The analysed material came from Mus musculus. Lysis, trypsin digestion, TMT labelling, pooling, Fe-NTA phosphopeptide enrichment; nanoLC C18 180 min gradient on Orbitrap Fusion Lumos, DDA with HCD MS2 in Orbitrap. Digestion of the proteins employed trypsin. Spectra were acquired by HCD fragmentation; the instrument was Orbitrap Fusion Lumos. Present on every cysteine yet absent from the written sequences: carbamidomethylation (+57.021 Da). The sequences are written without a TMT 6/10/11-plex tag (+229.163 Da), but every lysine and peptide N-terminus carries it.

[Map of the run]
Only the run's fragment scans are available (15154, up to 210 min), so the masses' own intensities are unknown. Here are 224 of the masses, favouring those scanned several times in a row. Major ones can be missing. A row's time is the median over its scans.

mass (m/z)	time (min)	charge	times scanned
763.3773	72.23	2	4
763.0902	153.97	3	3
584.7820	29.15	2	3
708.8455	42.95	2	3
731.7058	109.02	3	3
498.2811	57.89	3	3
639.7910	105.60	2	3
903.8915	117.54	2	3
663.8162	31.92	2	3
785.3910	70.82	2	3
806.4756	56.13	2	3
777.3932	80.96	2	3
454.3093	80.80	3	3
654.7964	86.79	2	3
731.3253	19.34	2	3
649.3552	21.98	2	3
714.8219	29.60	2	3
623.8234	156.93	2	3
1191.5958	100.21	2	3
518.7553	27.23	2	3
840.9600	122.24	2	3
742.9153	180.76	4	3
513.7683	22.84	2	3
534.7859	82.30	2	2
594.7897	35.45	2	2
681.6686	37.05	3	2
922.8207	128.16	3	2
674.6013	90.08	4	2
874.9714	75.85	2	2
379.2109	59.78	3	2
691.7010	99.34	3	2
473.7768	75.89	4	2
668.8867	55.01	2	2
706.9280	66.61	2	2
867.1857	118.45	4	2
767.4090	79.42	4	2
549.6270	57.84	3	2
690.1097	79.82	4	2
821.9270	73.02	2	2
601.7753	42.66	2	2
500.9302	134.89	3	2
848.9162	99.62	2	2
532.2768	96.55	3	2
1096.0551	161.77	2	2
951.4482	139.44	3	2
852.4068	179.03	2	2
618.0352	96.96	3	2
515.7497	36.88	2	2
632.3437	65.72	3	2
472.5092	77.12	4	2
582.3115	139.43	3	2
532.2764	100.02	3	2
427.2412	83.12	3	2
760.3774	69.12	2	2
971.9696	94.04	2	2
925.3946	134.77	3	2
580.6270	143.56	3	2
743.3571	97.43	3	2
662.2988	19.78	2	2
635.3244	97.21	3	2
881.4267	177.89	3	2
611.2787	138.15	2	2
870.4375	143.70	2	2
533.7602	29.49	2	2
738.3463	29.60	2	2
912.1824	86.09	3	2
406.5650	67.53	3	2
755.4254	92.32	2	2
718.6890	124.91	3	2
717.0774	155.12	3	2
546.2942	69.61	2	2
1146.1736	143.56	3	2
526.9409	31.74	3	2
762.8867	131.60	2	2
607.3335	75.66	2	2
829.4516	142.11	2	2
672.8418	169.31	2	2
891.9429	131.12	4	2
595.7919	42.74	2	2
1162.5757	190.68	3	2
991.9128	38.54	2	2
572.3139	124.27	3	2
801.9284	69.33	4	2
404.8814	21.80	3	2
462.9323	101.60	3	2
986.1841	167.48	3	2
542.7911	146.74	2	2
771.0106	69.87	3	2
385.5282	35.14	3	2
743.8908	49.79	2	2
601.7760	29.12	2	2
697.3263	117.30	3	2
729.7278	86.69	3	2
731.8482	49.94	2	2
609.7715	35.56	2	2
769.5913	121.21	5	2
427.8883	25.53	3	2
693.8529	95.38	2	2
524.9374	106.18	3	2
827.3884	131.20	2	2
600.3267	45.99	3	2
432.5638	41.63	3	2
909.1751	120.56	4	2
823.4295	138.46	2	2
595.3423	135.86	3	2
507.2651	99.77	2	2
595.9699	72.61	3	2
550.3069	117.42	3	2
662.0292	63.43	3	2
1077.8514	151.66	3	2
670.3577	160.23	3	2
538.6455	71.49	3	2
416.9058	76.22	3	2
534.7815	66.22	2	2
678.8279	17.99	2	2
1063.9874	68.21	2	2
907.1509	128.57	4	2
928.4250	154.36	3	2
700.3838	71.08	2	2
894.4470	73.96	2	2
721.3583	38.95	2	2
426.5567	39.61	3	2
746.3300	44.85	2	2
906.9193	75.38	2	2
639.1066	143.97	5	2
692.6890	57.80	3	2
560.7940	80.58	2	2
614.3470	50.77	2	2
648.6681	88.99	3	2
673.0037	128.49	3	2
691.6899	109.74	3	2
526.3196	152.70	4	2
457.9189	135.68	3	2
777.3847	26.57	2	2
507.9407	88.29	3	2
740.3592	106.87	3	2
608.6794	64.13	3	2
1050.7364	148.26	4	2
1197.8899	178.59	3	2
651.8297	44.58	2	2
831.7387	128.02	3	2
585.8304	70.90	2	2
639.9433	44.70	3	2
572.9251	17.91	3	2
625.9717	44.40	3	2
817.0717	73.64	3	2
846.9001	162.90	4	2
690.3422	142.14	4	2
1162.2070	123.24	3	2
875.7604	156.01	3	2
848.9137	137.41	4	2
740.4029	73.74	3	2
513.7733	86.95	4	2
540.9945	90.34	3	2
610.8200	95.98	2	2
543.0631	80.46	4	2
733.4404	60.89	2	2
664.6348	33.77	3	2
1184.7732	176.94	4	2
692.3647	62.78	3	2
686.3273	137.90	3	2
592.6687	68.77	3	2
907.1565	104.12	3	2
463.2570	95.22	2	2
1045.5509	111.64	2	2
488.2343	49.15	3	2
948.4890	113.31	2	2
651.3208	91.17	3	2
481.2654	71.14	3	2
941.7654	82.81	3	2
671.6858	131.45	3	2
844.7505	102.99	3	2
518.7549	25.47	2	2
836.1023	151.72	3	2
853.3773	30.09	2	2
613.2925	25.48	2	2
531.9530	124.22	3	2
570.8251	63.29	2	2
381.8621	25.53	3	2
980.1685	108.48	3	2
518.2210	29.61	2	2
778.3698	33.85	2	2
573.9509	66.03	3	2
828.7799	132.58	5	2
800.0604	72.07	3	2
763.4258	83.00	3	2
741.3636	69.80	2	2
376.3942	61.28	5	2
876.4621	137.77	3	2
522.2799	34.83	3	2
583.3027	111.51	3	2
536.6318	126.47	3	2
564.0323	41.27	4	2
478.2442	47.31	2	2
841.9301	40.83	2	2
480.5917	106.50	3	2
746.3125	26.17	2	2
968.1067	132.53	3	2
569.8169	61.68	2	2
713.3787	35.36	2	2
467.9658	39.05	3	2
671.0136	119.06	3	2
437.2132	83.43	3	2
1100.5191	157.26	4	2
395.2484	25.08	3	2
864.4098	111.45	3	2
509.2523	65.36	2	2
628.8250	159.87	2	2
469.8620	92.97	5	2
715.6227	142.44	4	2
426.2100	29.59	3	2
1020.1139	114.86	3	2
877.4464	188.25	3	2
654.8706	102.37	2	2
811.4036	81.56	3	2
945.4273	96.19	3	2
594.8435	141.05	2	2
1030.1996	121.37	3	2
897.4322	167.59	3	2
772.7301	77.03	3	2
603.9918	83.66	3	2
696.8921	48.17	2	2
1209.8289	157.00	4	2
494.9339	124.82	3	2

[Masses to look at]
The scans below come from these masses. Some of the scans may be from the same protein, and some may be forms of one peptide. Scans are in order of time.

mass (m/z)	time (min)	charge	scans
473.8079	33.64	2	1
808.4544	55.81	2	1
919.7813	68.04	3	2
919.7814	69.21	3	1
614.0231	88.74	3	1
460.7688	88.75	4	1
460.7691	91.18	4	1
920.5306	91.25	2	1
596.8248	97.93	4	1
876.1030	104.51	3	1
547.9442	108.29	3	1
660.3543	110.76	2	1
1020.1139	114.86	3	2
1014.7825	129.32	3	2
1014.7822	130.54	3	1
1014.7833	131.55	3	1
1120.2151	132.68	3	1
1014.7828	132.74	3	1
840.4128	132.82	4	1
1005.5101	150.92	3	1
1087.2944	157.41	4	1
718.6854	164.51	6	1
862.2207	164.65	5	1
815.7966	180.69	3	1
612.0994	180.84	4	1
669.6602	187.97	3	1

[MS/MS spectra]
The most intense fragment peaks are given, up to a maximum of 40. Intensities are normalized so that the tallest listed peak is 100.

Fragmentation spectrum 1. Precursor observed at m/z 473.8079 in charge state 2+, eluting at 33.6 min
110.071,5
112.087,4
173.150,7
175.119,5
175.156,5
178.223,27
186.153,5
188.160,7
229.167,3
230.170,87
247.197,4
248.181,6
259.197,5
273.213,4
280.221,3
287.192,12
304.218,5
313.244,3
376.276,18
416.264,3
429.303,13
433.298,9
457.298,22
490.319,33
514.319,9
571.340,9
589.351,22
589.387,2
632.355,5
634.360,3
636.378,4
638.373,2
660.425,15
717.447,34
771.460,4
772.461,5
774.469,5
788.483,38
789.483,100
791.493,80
Identified fragments: none made
Candidates: unknown

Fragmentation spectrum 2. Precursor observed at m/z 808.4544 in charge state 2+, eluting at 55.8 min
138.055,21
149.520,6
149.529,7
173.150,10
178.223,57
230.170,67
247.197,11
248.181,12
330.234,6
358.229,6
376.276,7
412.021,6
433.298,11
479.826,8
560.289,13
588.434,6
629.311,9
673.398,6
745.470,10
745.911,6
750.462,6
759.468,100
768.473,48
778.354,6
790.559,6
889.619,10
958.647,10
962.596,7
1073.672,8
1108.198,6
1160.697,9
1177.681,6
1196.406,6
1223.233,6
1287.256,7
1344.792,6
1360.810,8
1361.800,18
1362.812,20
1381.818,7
Identified fragments: {"376.276": "y1 +K", "433.298": "y2 +G", "790.559": "y3 +K", "889.619": "y4 +V", "358.229": "b1 +Q", "560.289": "b3 +SD", "958.647": "y5-H3PO4", "479.826": "y5-H3PO4²⁺", "1073.672": "y6-H3PO4", "1160.697": "y7-H3PO4", "629.311": "b4-H3PO4", "330.234": "a1", "759.468": "precursor-H3PO4²⁺", "230.170": "intact tag"}
Candidates:
#1 QSDS[Phospho]VKGK | 0.99
From: Small EDRK-rich factor 2 (Serf2, P84102)

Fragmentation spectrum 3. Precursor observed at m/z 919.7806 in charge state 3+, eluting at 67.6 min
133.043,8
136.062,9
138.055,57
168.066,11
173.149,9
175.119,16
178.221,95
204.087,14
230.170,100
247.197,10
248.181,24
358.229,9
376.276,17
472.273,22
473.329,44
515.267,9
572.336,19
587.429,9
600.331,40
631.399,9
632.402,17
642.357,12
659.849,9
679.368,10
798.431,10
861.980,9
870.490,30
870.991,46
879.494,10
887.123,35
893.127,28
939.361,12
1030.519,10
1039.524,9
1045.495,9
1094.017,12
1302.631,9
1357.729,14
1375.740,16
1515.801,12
Identified fragments: {"376.276": "y1 +K", "473.329": "y2 +P", "358.229": "b1 +Q", "472.273": "b2 +N", "600.331": "b3 +Q", "798.431": "b5 +PT", "1045.495": "b7 +SC", "1302.631": "b10 +VSA", "1357.729": "y11-H3PO4", "1515.801": "y13-H3PO4", "1030.519": "y18-H3PO4²⁺", "679.368": "b4-H2O", "1094.017": "b19-H3PO4²⁺", "572.336": "a3", "887.123": "precursor-H3PO4³⁺", "133.043": "immonium C(cam)", "230.170": "intact tag"}
Candidates:
#1 QNQPTSCVSAPASSETSRS[Phospho]PK | 0.70
#2 QNQPTSCVSAPASSETS[Phospho]RSPK | 0.10
The peaks do not settle the modification site.
From: E3 SUMO-protein ligase RanBP2 (Ranbp2, Q9ERU9), if the peptide is right

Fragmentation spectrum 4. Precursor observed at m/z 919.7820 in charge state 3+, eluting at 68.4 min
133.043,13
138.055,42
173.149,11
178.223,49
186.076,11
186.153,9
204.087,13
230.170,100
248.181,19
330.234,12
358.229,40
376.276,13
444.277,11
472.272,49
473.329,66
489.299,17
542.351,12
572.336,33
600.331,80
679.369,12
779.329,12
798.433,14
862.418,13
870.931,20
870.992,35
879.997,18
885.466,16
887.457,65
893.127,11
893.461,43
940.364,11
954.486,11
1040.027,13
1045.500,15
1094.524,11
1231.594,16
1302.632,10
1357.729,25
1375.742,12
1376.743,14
Identified fragments: {"376.276": "y1 +K", "473.329": "y2 +P", "358.229": "b1 +Q", "472.272": "b2 +N", "600.331": "b3 +Q", "798.433": "b5 +PT", "885.466": "b6 +S", "1045.500": "b7 +C", "1231.594": "b9 +VS", "1302.632": "b10 +A", "542.351": "y3-H3PO4", "1357.729": "y11-H3PO4", "679.369": "b4-H2O", "330.234": "a1", "444.277": "a2", "572.336": "a3", "133.043": "immonium C(cam)", "230.170": "intact tag"}
Candidates:
#1 QNQPTSCVSAPASSETSRS[Phospho]PK | 0.80
#2 QNQPTSCVSAPASSETS[Phospho]RSPK | 0.05
The peaks do not settle the modification site.
From: E3 SUMO-protein ligase RanBP2 (Ranbp2, Q9ERU9)

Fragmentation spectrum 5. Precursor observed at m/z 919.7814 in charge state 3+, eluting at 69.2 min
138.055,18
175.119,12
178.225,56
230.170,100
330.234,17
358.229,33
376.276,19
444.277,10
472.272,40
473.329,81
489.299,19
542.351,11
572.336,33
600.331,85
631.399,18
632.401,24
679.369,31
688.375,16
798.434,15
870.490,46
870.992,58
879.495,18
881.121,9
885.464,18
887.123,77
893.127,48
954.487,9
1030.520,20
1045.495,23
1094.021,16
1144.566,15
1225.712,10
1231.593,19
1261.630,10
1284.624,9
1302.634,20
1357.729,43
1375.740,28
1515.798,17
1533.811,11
Identified fragments: {"376.276": "y1 +K", "473.329": "y2 +P", "358.229": "b1 +Q", "472.272": "b2 +N", "600.331": "b3 +Q", "798.434": "b5 +PT", "885.464": "b6 +S", "1045.495": "b7 +C", "1144.566": "b8 +V", "1231.593": "b9 +S", "1302.634": "b10 +A", "542.351": "y3-H3PO4", "1357.729": "y11-H3PO4", "1515.798": "y13-H3PO4", "1030.520": "y18-H3PO4²⁺", "679.369": "b4-H2O", "1284.624": "b10-H2O", "1094.021": "b19-H3PO4²⁺", "330.234": "a1", "444.277": "a2", "572.336": "a3", "887.123": "precursor-H3PO4³⁺", "230.170": "intact tag"}
Candidates:
#1 QNQPTSCVSAPASSETSRS[Phospho]PK | 0.85
From: E3 SUMO-protein ligase RanBP2 (Ranbp2, Q9ERU9)

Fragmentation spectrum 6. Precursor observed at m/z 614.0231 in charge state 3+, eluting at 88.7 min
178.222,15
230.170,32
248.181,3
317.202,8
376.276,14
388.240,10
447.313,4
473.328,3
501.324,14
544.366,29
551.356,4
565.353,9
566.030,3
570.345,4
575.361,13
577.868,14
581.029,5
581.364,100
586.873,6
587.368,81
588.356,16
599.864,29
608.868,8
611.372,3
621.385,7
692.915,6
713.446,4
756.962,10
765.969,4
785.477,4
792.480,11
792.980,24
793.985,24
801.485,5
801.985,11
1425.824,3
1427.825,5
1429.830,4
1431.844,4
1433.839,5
Identified fragments: {"376.276": "y1 +K", "447.313": "y2 +A", "544.366": "y3 +P", "317.202": "b1 +S", "388.240": "b2 +A", "501.324": "b3 +L", "588.356": "b4 +S", "565.353": "b7²⁺ +PSK", "577.868": "y7-H3PO4²⁺", "621.385": "y8-H3PO4²⁺", "713.446": "y10-H3PO4²⁺", "570.345": "b4-H2O", "599.864": "b8-H3PO4²⁺", "473.328": "a3", "581.364": "precursor-H3PO4³⁺", "230.170": "intact tag"}
Candidates:
#1 SALSPSKS[Phospho]PAK | 0.98
From: E3 SUMO-protein ligase RanBP2 (Ranbp2, Q9ERU9)

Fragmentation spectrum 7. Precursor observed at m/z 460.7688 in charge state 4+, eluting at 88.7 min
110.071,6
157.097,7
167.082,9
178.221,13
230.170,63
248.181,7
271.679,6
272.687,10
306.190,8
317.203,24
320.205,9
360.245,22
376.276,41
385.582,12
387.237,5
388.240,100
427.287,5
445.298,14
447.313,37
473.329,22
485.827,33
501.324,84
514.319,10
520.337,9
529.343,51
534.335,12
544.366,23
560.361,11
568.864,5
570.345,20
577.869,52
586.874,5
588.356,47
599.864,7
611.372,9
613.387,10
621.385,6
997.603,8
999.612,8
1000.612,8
The same neutral mass as scan 6, at another charge and at about the same time. The peaks in common include that scan's b1, b2, b3, b4, y1, y2 and y3.
Identified fragments: {"376.276": "y1 +K", "447.313": "y2 +A", "544.366": "y3 +P", "272.687": "y3²⁺", "317.203": "b1 +S", "388.240": "b2 +A", "501.324": "b3 +L", "588.356": "b4 +S", "613.387": "y4-H3PO4", "485.827": "y5-H3PO4²⁺", "529.343": "y6-H3PO4²⁺", "577.869": "y7-H3PO4²⁺", "621.385": "y8-H3PO4²⁺", "570.345": "b4-H2O", "599.864": "b8-H3PO4²⁺", "360.245": "a2", "473.329": "a3", "560.361": "a4", "427.287": "int SK-H2O", "445.298": "int SK", "230.170": "intact tag"}
Candidates:
#1 SALSPSKS[Phospho]PAK | 0.98
From: E3 SUMO-protein ligase RanBP2 (Ranbp2, Q9ERU9)

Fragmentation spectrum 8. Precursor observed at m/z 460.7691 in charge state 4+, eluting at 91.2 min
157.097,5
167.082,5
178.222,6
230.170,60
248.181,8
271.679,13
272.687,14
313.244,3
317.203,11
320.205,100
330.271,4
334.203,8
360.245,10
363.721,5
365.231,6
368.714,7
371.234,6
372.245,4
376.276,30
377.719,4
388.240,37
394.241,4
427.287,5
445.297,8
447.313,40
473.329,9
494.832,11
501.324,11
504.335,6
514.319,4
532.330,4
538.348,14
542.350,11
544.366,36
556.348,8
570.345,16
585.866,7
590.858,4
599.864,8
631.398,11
Same neutral mass as scan 6, at another charge, but 2 min later. A modification may sit on another residue here, which would move the fragments between the two sites. Shared peaks include scan 6's b1, b2, b3, y1, y2 and y3.
Identified fragments: {"376.276": "y1 +K", "447.313": "y2 +A", "544.366": "y3 +P", "272.687": "y3²⁺", "631.398": "y4 +S", "494.832": "y5²⁺ +K", "538.348": "y6²⁺ +S", "317.203": "b1 +S", "388.240": "b2 +A", "501.324": "b3 +L", "570.345": "b4-H3PO4", "556.348": "b7-H3PO4²⁺", "599.864": "b8-H3PO4²⁺", "360.245": "a2", "473.329": "a3", "427.287": "int SK-H2O", "445.297": "int SK", "514.319": "int SKS-H2O", "532.330": "int SKS", "542.350": "int PSK", "230.170": "intact tag"}
Candidates:
#1 SALS[Phospho]PSKSPAK | 0.98
From: E3 SUMO-protein ligase RanBP2 (Ranbp2, Q9ERU9)

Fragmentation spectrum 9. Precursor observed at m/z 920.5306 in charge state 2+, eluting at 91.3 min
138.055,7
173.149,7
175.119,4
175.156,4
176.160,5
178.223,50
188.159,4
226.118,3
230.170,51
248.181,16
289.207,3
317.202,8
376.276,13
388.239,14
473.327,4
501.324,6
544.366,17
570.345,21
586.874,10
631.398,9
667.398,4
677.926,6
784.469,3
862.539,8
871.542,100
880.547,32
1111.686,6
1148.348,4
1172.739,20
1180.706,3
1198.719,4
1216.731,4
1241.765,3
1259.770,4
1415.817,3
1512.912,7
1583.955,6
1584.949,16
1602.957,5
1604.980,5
The same neutral mass as scan 7, at another charge, but 3 min later. A modification may sit on another residue here, which would move the fragments between the two sites. The peaks in common include that scan's b1, b2, b3, y1 and y3.
Identified fragments: {"376.276": "y1 +K", "544.366": "y3 +PA", "631.398": "y4 +S", "1172.739": "y7 +PSK", "586.874": "y7²⁺", "317.202": "b1 +S", "388.239": "b2 +A", "501.324": "b3 +L", "1241.765": "y8-H3PO4", "677.926": "y9-H3PO4²⁺", "570.345": "b4-H3PO4", "667.398": "b5-H3PO4", "1111.686": "b7-H3PO4", "1198.719": "b8-H3PO4", "289.207": "a1", "473.327": "a3", "871.542": "precursor-H3PO4²⁺", "230.170": "intact tag"}
Candidates:
#1 SALS[Phospho]PSKSPAK | 0.99
From: E3 SUMO-protein ligase RanBP2 (Ranbp2, Q9ERU9)

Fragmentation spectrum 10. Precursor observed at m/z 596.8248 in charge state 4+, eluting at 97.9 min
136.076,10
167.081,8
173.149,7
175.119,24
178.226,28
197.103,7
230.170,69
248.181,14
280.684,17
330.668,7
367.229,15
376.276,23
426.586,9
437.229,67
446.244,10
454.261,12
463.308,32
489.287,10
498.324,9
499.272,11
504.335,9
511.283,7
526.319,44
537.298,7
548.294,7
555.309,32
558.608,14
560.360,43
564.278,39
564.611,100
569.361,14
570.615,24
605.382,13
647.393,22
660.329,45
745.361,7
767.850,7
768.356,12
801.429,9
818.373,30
Identified fragments: {"376.276": "y1 +K", "463.308": "y2 +S", "560.360": "y3 +P", "280.684": "y3²⁺", "647.393": "y4 +S", "367.229": "b1 +H", "454.261": "b2 +S", "555.309": "b3 +T", "537.298": "b3-H2O", "136.076": "immonium Y", "230.170": "intact tag"}
Candidates:
#1 HSTPS[Phospho]PTKYSLSPSK | 0.55
#2 HSTPSPTKYS[Phospho]LSPSK | 0.20
#3 HSTPSPTKY[Phospho]SLSPSK | 0.15
#4 HSTPSPT[Phospho]KYSLSPSK | 0.05
The peaks do not settle the modification site.
From: E3 SUMO-protein ligase RanBP2 (Ranbp2, Q9ERU9)

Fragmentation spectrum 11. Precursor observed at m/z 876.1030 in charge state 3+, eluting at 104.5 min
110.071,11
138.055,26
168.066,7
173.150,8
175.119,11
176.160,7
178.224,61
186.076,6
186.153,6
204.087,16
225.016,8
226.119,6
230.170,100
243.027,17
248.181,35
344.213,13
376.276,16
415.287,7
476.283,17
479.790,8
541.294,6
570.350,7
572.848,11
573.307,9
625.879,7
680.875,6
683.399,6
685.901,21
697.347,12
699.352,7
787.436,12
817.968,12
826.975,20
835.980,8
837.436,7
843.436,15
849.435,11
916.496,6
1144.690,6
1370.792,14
Identified fragments: {"175.119": "y1 +R", "476.283": "y4 +LST", "787.436": "y7 +PVD", "1144.690": "y8 +K", "572.848": "y8²⁺", "916.496": "y15²⁺", "541.294": "b3 +HSS", "697.347": "b5-H3PO4", "110.071": "immonium H", "230.170": "intact tag"}
Candidates:
#1 HSSSS[Phospho]PVSGTMDKPVDLSTR | 0.70
#2 HSSS[Phospho]SPVSGTMDKPVDLSTR | 0.15
The peaks do not settle the modification site.
From: E3 SUMO-protein ligase RanBP2 (Ranbp2, Q9ERU9)

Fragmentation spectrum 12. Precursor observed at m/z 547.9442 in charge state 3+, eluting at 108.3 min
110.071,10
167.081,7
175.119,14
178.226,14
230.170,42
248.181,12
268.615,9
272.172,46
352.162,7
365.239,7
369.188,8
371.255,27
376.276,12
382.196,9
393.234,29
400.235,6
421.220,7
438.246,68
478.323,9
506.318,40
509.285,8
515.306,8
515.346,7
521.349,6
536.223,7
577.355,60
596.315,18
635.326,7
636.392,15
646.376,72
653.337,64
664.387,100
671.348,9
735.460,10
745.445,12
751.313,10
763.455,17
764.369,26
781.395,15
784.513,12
Identified fragments: {"175.119": "y1 +R", "272.172": "y2 +P", "536.223": "y4 +PS[Phospho]", "268.615": "y4²⁺", "751.313": "y7 +GSA", "393.234": "b1 +Y", "506.318": "b2 +I", "577.355": "b3 +A", "664.387": "b4 +S", "763.455": "b5 +V", "438.246": "y4-H3PO4", "509.285": "y5-H3PO4", "596.315": "y6-H3PO4", "653.337": "y7-H3PO4", "781.395": "y8-H3PO4", "646.376": "b4-H2O", "745.445": "b5-H2O", "365.239": "a1", "478.323": "a2", "636.392": "a4", "735.460": "a5", "230.170": "intact tag"}
Candidates:
#1 YIASVQGSAPS[Phospho]PR | 0.99
From: E3 SUMO-protein ligase RanBP2 (Ranbp2, Q9ERU9)

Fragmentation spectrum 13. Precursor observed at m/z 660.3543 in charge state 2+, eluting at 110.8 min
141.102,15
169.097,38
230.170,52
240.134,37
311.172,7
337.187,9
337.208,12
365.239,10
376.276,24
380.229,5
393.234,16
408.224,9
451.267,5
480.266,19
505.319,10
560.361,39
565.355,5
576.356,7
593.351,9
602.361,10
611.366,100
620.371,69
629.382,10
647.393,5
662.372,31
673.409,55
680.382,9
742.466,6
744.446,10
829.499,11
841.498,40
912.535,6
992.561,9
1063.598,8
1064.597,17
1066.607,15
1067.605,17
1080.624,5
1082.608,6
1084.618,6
Identified fragments: {"376.276": "y1 +K", "560.361": "y3 +PS", "393.234": "b1 +Y", "480.266": "b2 +S", "593.351": "b3 +L", "629.382": "y4-H3PO4", "742.466": "y5-H3PO4", "829.499": "y6-H3PO4", "662.372": "b4-H3PO4", "365.239": "a1", "565.355": "a3", "611.366": "precursor-H3PO4²⁺", "230.170": "intact tag"}
Candidates:
#1 YSLS[Phospho]PSK | 0.98
From: E3 SUMO-protein ligase RanBP2 (Ranbp2, Q9ERU9)

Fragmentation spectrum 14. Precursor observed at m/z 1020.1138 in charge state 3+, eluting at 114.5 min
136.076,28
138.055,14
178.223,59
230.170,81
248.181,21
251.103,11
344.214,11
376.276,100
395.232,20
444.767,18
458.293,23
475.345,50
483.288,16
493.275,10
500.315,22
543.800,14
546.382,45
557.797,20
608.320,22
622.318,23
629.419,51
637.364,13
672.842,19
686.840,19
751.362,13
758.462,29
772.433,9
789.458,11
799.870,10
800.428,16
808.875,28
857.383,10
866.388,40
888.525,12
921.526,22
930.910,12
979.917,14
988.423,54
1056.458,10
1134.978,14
Identified fragments: {"376.276": "y1 +K", "475.345": "y2 +V", "546.382": "y3 +A", "988.423": "y14²⁺", "344.214": "b1 +N", "500.315": "b2 +R", "629.419": "y4-CH4SO", "758.462": "y5-CH4SO", "921.526": "y6-CH4SO", "483.288": "b2-NH3", "637.364": "b4-NH3", "800.428": "b5-NH3", "557.797": "b8-H3PO4²⁺", "622.318": "b9-H3PO4²⁺", "686.840": "b10-H3PO4²⁺", "751.362": "b11-H3PO4²⁺", "808.875": "b12-H3PO4²⁺", "866.388": "b13-H3PO4²⁺", "930.910": "b14-H3PO4²⁺", "136.076": "immonium Y", "230.170": "intact tag"}
Candidates:
#1 NRPGYVS[Phospho]EEEEDDEDYEM[Oxidation]AVK | 0.99
From: E3 SUMO-protein ligase RanBP2 (Ranbp2, Q9ERU9)

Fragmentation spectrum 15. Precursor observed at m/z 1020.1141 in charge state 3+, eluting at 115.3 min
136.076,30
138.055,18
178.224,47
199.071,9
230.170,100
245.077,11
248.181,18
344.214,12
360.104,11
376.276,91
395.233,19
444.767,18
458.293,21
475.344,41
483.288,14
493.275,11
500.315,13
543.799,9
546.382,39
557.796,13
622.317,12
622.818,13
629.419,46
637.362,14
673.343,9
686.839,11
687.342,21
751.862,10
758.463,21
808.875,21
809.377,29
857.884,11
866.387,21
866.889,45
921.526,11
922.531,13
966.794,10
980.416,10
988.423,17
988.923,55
The same precursor as scan 14. Shared peaks include that scan's b1, b2, y1, y2 and y3.
Identified fragments: {"376.276": "y1 +K", "475.344": "y2 +V", "546.382": "y3 +A", "344.214": "b1 +N", "500.315": "b2 +R", "629.419": "y4-CH4SO", "758.463": "y5-CH4SO", "921.526": "y6-CH4SO", "483.288": "b2-NH3", "637.362": "b4-NH3", "493.275": "b7-H3PO4²⁺", "557.796": "b8-H3PO4²⁺", "622.317": "b9-H3PO4²⁺", "686.839": "b10-H3PO4²⁺", "808.875": "b12-H3PO4²⁺", "866.387": "b13-H3PO4²⁺", "360.104": "int EDD", "136.076": "immonium Y", "230.170": "intact tag", "622.818": "b9-H3PO4²⁺ 13C", "809.377": "b12-H3PO4²⁺ 13C"}
Candidates:
#1 NRPGYVS[Phospho]EEEEDDEDYEM[Oxidation]AVK | 0.98
From: E3 SUMO-protein ligase RanBP2 (Ranbp2, Q9ERU9)

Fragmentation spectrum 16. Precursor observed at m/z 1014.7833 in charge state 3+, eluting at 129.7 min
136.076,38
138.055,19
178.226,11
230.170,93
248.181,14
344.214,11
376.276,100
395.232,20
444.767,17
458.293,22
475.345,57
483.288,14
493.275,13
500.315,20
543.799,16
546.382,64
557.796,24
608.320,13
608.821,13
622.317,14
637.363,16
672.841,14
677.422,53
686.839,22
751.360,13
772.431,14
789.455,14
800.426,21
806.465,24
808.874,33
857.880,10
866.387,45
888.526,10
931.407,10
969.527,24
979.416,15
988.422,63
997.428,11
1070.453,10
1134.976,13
Against scan 14, this peptide measures about 15.99 Da lighter. The peaks in common include that scan's b1, b2, y1, y2 and y3.
Identified fragments: {"376.276": "y1 +K", "475.345": "y2 +V", "546.382": "y3 +A", "677.422": "y4 +M", "806.465": "y5 +E", "969.527": "y6 +Y", "344.214": "b1 +N", "500.315": "b2 +R", "483.288": "b2-NH3", "637.363": "b4-NH3", "800.426": "b5-NH3", "493.275": "b7-H3PO4²⁺", "557.796": "b8-H3PO4²⁺", "622.317": "b9-H3PO4²⁺", "686.839": "b10-H3PO4²⁺", "751.360": "b11-H3PO4²⁺", "808.874": "b12-H3PO4²⁺", "866.387": "b13-H3PO4²⁺", "988.422": "b15-H3PO4²⁺", "136.076": "immonium Y", "230.170": "intact tag"}
Candidates:
#1 NRPGYVS[Phospho]EEEEDDEDYEMAVK | 0.99
From: E3 SUMO-protein ligase RanBP2 (Ranbp2, Q9ERU9)

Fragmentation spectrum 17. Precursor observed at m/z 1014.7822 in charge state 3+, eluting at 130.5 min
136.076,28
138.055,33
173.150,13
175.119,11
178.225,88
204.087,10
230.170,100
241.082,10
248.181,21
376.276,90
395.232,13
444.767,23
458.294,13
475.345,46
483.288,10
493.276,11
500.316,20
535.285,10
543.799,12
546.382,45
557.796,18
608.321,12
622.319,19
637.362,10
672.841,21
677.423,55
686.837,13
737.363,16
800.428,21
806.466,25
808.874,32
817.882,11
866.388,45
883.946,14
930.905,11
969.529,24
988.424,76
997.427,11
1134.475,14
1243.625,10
The same precursor as scan 16. The peaks in common include that scan's b2, y1, y2, y3, y4, y5 and y6.
Identified fragments: {"376.276": "y1 +K", "475.345": "y2 +V", "546.382": "y3 +A", "677.423": "y4 +M", "806.466": "y5 +E", "969.529": "y6 +Y", "500.316": "b2 +NR", "483.288": "b2-NH3", "637.362": "b4-NH3", "800.428": "b5-NH3", "493.276": "b7-H3PO4²⁺", "557.796": "b8-H3PO4²⁺", "1243.625": "b9-H3PO4", "622.319": "b9-H3PO4²⁺", "686.837": "b10-H3PO4²⁺", "808.874": "b12-H3PO4²⁺", "866.388": "b13-H3PO4²⁺", "930.905": "b14-H3PO4²⁺", "988.424": "b15-H3PO4²⁺", "1134.475": "b17-H3PO4²⁺", "136.076": "immonium Y", "230.170": "intact tag"}
Candidates:
#1 NRPGYVS[Phospho]EEEEDDEDYEMAVK | 0.99
From: E3 SUMO-protein ligase RanBP2 (Ranbp2, Q9ERU9)

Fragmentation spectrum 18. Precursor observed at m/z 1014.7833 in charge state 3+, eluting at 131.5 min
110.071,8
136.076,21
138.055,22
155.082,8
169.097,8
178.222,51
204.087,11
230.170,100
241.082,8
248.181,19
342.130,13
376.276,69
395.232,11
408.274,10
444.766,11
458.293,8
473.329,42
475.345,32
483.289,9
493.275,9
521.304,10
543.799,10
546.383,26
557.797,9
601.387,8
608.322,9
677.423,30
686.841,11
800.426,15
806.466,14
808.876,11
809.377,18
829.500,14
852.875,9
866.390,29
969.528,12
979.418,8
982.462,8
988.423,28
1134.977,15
Same precursor as scan 16, but 2 min later. The peaks in common include that scan's y1, y2, y3, y4, y5 and y6.
Identified fragments: {"376.276": "y1 +K", "475.345": "y2 +V", "546.383": "y3 +A", "677.423": "y4 +M", "806.466": "y5 +E", "969.528": "y6 +Y", "483.289": "b2-NH3", "800.426": "b5-NH3", "493.275": "b7-H3PO4²⁺", "557.797": "b8-H3PO4²⁺", "686.841": "b10-H3PO4²⁺", "808.876": "b12-H3PO4²⁺", "866.390": "b13-H3PO4²⁺", "988.423": "b15-H3PO4²⁺", "155.082": "int PG", "136.076": "immonium Y", "230.170": "intact tag", "809.377": "b12-H3PO4²⁺ 13C"}
Candidates:
#1 NRPGYVS[Phospho]EEEEDDEDYEMAVK | 0.99
From: E3 SUMO-protein ligase RanBP2 (Ranbp2, Q9ERU9)

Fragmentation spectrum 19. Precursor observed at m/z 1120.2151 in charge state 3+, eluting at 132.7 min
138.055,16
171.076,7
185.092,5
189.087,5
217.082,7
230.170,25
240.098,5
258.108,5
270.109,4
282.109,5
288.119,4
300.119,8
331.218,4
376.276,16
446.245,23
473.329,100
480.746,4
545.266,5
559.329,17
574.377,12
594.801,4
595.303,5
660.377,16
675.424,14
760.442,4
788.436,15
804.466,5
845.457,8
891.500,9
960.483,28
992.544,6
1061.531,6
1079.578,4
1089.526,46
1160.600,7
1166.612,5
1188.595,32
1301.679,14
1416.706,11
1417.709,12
Identified fragments: {"376.276": "y1 +K", "473.329": "y2 +P", "574.377": "y3 +T", "675.424": "y4 +T", "804.466": "y5 +E", "891.500": "y6 +S", "992.544": "y7 +T", "1079.578": "y8 +S", "1166.612": "y9 +S", "331.218": "b1 +T", "446.245": "b2 +D", "559.329": "b3 +L", "660.377": "b4 +T", "788.436": "b5 +Q", "845.457": "b6 +G", "960.483": "b7 +D", "1089.526": "b8 +E", "1188.595": "b9 +V", "1301.679": "b10 +I", "1416.706": "b11 +D", "760.442": "a5", "1061.531": "a8", "1160.600": "a9", "171.076": "int TS-H2O", "189.087": "int TS", "217.082": "int DT", "240.098": "int EAG-H2O", "258.108": "int EAG", "270.109": "int SEA-H2O", "288.119": "int SEA", "230.170": "intact tag", "1417.709": "b11 13C"}
Candidates:
#1 TDLTQGDEVIDTTSEAGETSSTSETTPK | 0.99
From: E3 SUMO-protein ligase RanBP2 (Ranbp2, Q9ERU9)

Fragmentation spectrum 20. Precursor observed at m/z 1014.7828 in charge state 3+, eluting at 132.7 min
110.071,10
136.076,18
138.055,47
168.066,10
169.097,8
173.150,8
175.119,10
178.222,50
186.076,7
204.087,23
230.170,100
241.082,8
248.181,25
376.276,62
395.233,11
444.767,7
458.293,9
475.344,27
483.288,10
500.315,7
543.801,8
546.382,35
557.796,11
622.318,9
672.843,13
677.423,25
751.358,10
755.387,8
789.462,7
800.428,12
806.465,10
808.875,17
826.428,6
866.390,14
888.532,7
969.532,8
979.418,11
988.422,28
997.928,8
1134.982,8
The same precursor as scan 16, but 3 min later. Shared peaks include scan 16's b2, y1, y2, y3, y4, y5 and y6.
Identified fragments: {"376.276": "y1 +K", "475.344": "y2 +V", "546.382": "y3 +A", "677.423": "y4 +M", "806.465": "y5 +E", "969.532": "y6 +Y", "500.315": "b2 +NR", "483.288": "b2-NH3", "800.428": "b5-NH3", "557.796": "b8-H3PO4²⁺", "622.318": "b9-H3PO4²⁺", "751.358": "b11-H3PO4²⁺", "808.875": "b12-H3PO4²⁺", "866.390": "b13-H3PO4²⁺", "988.422": "b15-H3PO4²⁺", "136.076": "immonium Y", "230.170": "intact tag"}
Candidates:
#1 NRPGYVS[Phospho]EEEEDDEDYEMAVK | 0.99
From: E3 SUMO-protein ligase RanBP2 (Ranbp2, Q9ERU9)

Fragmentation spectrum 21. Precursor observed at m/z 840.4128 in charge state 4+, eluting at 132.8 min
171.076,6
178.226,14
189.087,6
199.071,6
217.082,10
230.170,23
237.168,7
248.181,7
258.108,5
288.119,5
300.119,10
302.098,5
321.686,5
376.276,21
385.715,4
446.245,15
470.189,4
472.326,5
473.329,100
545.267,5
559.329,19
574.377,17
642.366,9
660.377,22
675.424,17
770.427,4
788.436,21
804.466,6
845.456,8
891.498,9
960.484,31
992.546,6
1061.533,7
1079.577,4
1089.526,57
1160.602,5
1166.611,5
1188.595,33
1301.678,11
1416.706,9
The same neutral mass as scan 19, in a different charge state and at about the same time. The peaks in common include scan 19's y2, y3, y4, y5, y6, y7, y8 and y9.
Identified fragments: {"376.276": "y1 +K", "473.329": "y2 +P", "237.168": "y2²⁺", "574.377": "y3 +T", "675.424": "y4 +T", "804.466": "y5 +E", "891.498": "y6 +S", "992.546": "y7 +T", "1079.577": "y8 +S", "1166.611": "y9 +S", "446.245": "b2 +TD", "559.329": "b3 +L", "660.377": "b4 +T", "788.436": "b5 +Q", "845.456": "b6 +G", "960.484": "b7 +D", "1089.526": "b8 +E", "1188.595": "b9 +V", "1301.678": "b10 +I", "1416.706": "b11 +D", "642.366": "b4-H2O", "770.427": "b5-H2O", "1061.533": "a8", "1160.602": "a9", "171.076": "int TS-H2O", "189.087": "int TS", "199.071": "int DT-H2O", "217.082": "int DT", "258.108": "int EAG", "288.119": "int SEA", "302.098": "int GDE", "230.170": "intact tag"}
Candidates:
#1 TDLTQGDEVIDTTSEAGETSSTSETTPK | 0.99
From: E3 SUMO-protein ligase RanBP2 (Ranbp2, Q9ERU9)

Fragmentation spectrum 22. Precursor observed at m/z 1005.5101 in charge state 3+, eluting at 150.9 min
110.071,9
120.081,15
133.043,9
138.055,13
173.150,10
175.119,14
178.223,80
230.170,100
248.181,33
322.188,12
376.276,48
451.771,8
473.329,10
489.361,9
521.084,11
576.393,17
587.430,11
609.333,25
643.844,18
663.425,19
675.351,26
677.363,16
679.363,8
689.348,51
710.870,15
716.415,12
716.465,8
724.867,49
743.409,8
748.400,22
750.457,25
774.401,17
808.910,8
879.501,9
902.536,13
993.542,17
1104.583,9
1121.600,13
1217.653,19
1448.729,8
Identified fragments: {"376.276": "y1 +K", "489.361": "y2 +L", "576.393": "y3 +S", "663.425": "y4 +S", "750.457": "y5 +S", "879.501": "y6 +E", "993.542": "y7 +N", "1121.600": "y8 +Q", "587.430": "b1 +K", "716.465": "b2 +E", "902.536": "b4 +GE", "451.771": "b4²⁺", "1217.653": "b6 +WE", "609.333": "b6²⁺", "689.348": "b7²⁺ +C", "1448.729": "b8 +A", "724.867": "b8²⁺", "774.401": "b9²⁺ +V", "1104.583": "y8-NH3", "133.043": "immonium C(cam)", "230.170": "intact tag"}
Candidates:
#1 KEGEWECAVCSVQNESSSLK | 0.99
From: E3 SUMO-protein ligase RanBP2 (Ranbp2, Q9ERU9)

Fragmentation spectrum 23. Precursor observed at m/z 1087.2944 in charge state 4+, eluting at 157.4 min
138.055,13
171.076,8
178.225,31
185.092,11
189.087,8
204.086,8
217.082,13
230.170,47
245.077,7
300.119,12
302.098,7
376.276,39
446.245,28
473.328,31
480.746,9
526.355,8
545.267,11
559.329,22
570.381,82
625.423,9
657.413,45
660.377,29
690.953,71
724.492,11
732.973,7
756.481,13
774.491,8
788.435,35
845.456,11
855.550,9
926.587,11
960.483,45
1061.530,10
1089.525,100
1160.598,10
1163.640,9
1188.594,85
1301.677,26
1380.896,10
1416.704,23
Identified fragments: {"376.276": "y1 +K", "473.328": "y2 +P", "570.381": "y3 +P", "657.413": "y4 +S", "756.481": "y5 +V", "855.550": "y6 +V", "926.587": "y7 +A", "1380.896": "y9 +PK", "690.953": "y9²⁺", "446.245": "b2 +TD", "559.329": "b3 +L", "660.377": "b4 +T", "788.435": "b5 +Q", "845.456": "b6 +G", "960.483": "b7 +D", "1089.525": "b8 +E", "1188.594": "b9 +V", "1301.677": "b10 +I", "1416.704": "b11 +D", "1061.530": "a8", "1160.598": "a9", "171.076": "int TS-H2O", "185.092": "int SP", "189.087": "int TS", "217.082": "int DT", "245.077": "int DE", "302.098": "int GDE", "526.355": "int PKA", "625.423": "int PKAV", "724.492": "int PKAVV", "230.170": "intact tag"}
Candidates:
#1 TDLTQGDEVIDTTSEAGETSSTSETT[Phospho]PKAVVSPPK | 0.15
#2 TDLTQGDEVIDTTS[Phospho]EAGETSSTSETTPKAVVSPPK | 0.15
#3 TDLTQGDEVIDTTSEAGETS[Phospho]STSETTPKAVVSPPK | 0.15
#4 TDLTQGDEVIDTTSEAGETSS[Phospho]TSETTPKAVVSPPK | 0.10
The peaks do not settle the modification site.
From: E3 SUMO-protein ligase RanBP2 (Ranbp2, Q9ERU9), if the peptide is right

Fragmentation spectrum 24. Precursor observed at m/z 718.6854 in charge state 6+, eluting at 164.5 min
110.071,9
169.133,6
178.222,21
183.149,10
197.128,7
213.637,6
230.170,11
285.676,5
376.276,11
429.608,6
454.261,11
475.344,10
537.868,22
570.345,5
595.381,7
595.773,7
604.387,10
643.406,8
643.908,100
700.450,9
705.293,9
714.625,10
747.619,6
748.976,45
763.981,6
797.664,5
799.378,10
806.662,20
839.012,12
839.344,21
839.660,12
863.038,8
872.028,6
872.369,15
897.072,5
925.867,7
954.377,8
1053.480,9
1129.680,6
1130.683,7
Identified fragments: {"376.276": "y1 +K", "475.344": "y2 +V", "604.387": "y3 +E", "537.868": "y5²⁺ +KI", "595.381": "y6²⁺ +D", "643.908": "y7²⁺ +P", "429.608": "y7³⁺", "700.450": "y8²⁺ +L", "748.976": "y9²⁺ +P", "454.261": "b2 +SH", "799.378": "b5 +ETD", "1053.480": "b9-H3PO4", "595.773": "b10-H3PO4²⁺", "925.867": "b16-H3PO4²⁺", "954.377": "b17-H3PO4²⁺", "169.133": "int PV-CO", "197.128": "int PV", "570.345": "int PDK", "110.071": "immonium H", "230.170": "intact tag"}
Candidates:
#1 SHETDGGS[Phospho]AHGDEEDDGPHFEPVVPLPDKIEVK | 0.85
From: E3 SUMO-protein ligase RanBP2 (Ranbp2, Q9ERU9)

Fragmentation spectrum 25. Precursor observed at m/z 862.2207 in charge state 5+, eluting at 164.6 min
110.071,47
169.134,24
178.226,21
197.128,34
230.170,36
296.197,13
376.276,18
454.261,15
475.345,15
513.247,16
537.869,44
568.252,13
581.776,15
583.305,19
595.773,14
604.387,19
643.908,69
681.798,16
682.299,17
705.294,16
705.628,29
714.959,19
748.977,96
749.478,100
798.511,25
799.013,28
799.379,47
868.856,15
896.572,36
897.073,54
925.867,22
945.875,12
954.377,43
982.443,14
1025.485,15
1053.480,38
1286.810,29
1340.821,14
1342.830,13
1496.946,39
The same neutral mass as scan 24, at another charge and at about the same time. Recurring here: that scan's b2, b5, y1, y2, y3, y5²⁺, y7²⁺ and y9²⁺.
Identified fragments: {"376.276": "y1 +K", "475.345": "y2 +V", "604.387": "y3 +E", "537.869": "y5²⁺ +KI", "1286.810": "y7 +PD", "643.908": "y7²⁺", "1496.946": "y9 +PL", "748.977": "y9²⁺", "798.511": "y10²⁺ +V", "896.572": "y12²⁺ +PV", "454.261": "b2 +SH", "583.305": "b3 +E", "799.379": "b5 +TD", "982.443": "b8-H3PO4", "1053.480": "b9-H3PO4", "595.773": "b10-H3PO4²⁺", "681.798": "b12-H3PO4²⁺", "925.867": "b16-H3PO4²⁺", "954.377": "b17-H3PO4²⁺", "169.134": "int PV-CO", "197.128": "int PV", "296.197": "int PVV", "110.071": "immonium H", "230.170": "intact tag", "682.299": "b12-H3PO4²⁺ 13C", "749.478": "y9²⁺ 13C", "799.013": "y10²⁺ 13C", "897.073": "y12²⁺ 13C"}
Candidates:
#1 SHETDGGS[Phospho]AHGDEEDDGPHFEPVVPLPDKIEVK | 0.95
From: E3 SUMO-protein ligase RanBP2 (Ranbp2, Q9ERU9)

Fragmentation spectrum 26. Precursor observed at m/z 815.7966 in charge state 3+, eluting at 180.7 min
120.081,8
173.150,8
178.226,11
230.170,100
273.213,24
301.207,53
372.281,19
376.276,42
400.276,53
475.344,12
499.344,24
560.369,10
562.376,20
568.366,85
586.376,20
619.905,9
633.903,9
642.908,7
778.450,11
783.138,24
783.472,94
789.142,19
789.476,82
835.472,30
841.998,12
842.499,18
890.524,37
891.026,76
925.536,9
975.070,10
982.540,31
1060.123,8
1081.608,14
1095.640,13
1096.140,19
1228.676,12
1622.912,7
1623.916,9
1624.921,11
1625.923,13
Identified fragments: {"376.276": "y1 +K", "475.344": "y2 +V", "562.376": "y3 +S", "778.450": "y5 +SE", "835.472": "y6 +G", "982.540": "y7 +F", "1081.608": "y8 +V", "1228.676": "y9 +F", "841.998": "y11²⁺ +PK", "890.524": "y12²⁺ +P", "301.207": "b1 +A", "400.276": "b2 +V", "499.344": "b3 +V", "568.366": "b4-H3PO4", "560.369": "b7-H3PO4²⁺", "633.903": "b8-H3PO4²⁺", "273.213": "a1", "372.281": "a2", "783.138": "precursor-H3PO4³⁺", "120.081": "immonium F", "230.170": "intact tag", "842.499": "y11²⁺ 13C", "891.026": "y12²⁺ 13C"}
Candidates:
#1 AVVS[Phospho]PPKFVFGSESVK | 0.99
From: E3 SUMO-protein ligase RanBP2 (Ranbp2, Q9ERU9)

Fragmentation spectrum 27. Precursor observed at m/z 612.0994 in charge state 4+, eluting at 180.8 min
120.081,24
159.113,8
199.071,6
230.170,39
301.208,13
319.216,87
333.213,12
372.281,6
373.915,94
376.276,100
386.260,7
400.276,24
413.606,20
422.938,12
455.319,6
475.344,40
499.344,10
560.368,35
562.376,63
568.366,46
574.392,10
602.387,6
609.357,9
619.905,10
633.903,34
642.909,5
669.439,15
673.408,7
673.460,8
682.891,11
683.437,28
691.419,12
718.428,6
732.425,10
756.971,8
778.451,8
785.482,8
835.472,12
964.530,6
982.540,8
Same neutral mass as scan 26, in a different charge state and at about the same time. Shared peaks include that scan's b2, b3, y1, y2, y3, y5, y6 and y7.
Identified fragments: {"376.276": "y1 +K", "475.344": "y2 +V", "562.376": "y3 +S", "691.419": "y4 +E", "778.451": "y5 +S", "835.472": "y6 +G", "982.540": "y7 +F", "301.208": "b1 +A", "400.276": "b2 +V", "499.344": "b3 +V", "609.357": "b7²⁺", "682.891": "b8²⁺ +F", "732.425": "b9²⁺ +V", "673.408": "y4-H2O", "964.530": "y7-H2O", "568.366": "b4-H3PO4", "560.368": "b7-H3PO4²⁺", "633.903": "b8-H3PO4²⁺", "683.437": "b9-H3PO4²⁺", "756.971": "b10-H3PO4²⁺", "785.482": "b11-H3PO4²⁺", "372.281": "a2", "455.319": "int PK", "602.387": "int PKF", "120.081": "immonium F", "230.170": "intact tag"}
Candidates:
#1 AVVS[Phospho]PPKFVFGSESVK | 0.99
From: E3 SUMO-protein ligase RanBP2 (Ranbp2, Q9ERU9)

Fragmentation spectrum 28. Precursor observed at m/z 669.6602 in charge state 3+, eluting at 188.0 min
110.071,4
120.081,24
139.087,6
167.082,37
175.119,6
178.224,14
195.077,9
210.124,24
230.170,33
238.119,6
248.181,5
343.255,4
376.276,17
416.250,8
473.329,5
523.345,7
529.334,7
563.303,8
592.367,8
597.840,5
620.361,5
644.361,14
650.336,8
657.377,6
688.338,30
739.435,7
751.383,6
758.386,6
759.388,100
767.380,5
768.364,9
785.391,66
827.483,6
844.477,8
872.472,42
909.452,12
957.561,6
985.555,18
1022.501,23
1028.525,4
Identified fragments: {"376.276": "y1 +K", "523.345": "y2 +F", "563.303": "b3 +FGE", "650.336": "b4 +S", "751.383": "b5 +T", "909.452": "b7 +TG", "592.367": "y3-H3PO4", "739.435": "y4-H3PO4", "416.250": "b2-H2O", "120.081": "immonium F", "230.170": "intact tag"}
Candidates:
#1 FGESTTGFNFS[Phospho]FK | 0.99
From: E3 SUMO-protein ligase RanBP2 (Ranbp2, Q9ERU9)

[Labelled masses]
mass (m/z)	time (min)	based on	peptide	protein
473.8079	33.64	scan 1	unlabelled	-
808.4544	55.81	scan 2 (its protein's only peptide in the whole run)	QSDS[Phospho]VKGK	Serf2 (rests on one peptide)
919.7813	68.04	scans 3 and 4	QNQPTSCVSAPASSETSRS[Phospho]PK (site uncertain)	Ranbp2
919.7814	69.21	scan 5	QNQPTSCVSAPASSETSRS[Phospho]PK	Ranbp2
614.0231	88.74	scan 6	SALSPSKS[Phospho]PAK	Ranbp2
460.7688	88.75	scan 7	SALSPSKS[Phospho]PAK	Ranbp2
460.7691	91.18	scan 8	SALS[Phospho]PSKSPAK	Ranbp2
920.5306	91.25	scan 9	SALS[Phospho]PSKSPAK	Ranbp2
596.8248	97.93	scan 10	HSTPS[Phospho]PTKYSLSPSK (site uncertain)	Ranbp2
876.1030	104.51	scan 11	HSSSS[Phospho]PVSGTMDKPVDLSTR (site uncertain)	Ranbp2
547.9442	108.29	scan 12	YIASVQGSAPS[Phospho]PR	Ranbp2
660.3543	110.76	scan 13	YSLS[Phospho]PSK	Ranbp2
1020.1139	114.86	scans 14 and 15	NRPGYVS[Phospho]EEEEDDEDYEM[Oxidation]AVK	Ranbp2
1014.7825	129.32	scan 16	NRPGYVS[Phospho]EEEEDDEDYEMAVK	Ranbp2
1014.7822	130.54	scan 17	NRPGYVS[Phospho]EEEEDDEDYEMAVK	Ranbp2
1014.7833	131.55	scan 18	NRPGYVS[Phospho]EEEEDDEDYEMAVK	Ranbp2
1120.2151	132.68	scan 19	TDLTQGDEVIDTTSEAGETSSTSETTPK	Ranbp2
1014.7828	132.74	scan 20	NRPGYVS[Phospho]EEEEDDEDYEMAVK	Ranbp2
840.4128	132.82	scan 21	TDLTQGDEVIDTTSEAGETSSTSETTPK	Ranbp2
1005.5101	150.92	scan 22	KEGEWECAVCSVQNESSSLK	Ranbp2
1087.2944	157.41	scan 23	TDLTQGDEVIDTTSEAGETSSTSETT[Phospho]PKAVVSPPK (only a guess)	Ranbp2, if the peptide is right
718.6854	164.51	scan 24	SHETDGGS[Phospho]AHGDEEDDGPHFEPVVPLPDKIEVK	Ranbp2
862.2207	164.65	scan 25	SHETDGGS[Phospho]AHGDEEDDGPHFEPVVPLPDKIEVK	Ranbp2
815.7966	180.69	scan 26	AVVS[Phospho]PPKFVFGSESVK	Ranbp2
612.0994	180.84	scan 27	AVVS[Phospho]PPKFVFGSESVK	Ranbp2
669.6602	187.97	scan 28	FGESTTGFNFS[Phospho]FK	Ranbp2

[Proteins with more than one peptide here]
- Scans 4, 5, 6, 7, 8, 9, 10, 11, 12, 13, 14, 15, 16, 17, 18, 19, 20, 21, 22, 24, 25, 26, 27 and 28: 12 peptides of E3 SUMO-protein ligase RanBP2 (Ranbp2, Q9ERU9). These scans cover residues 11-23, 777-791, 1147-1179, 1587-1607, 1617-1636, 2097-2120, 2317-2360, 2499-2519 and 2637-2656 of its 3053 residues. Scans 3 and 23 may belong here too.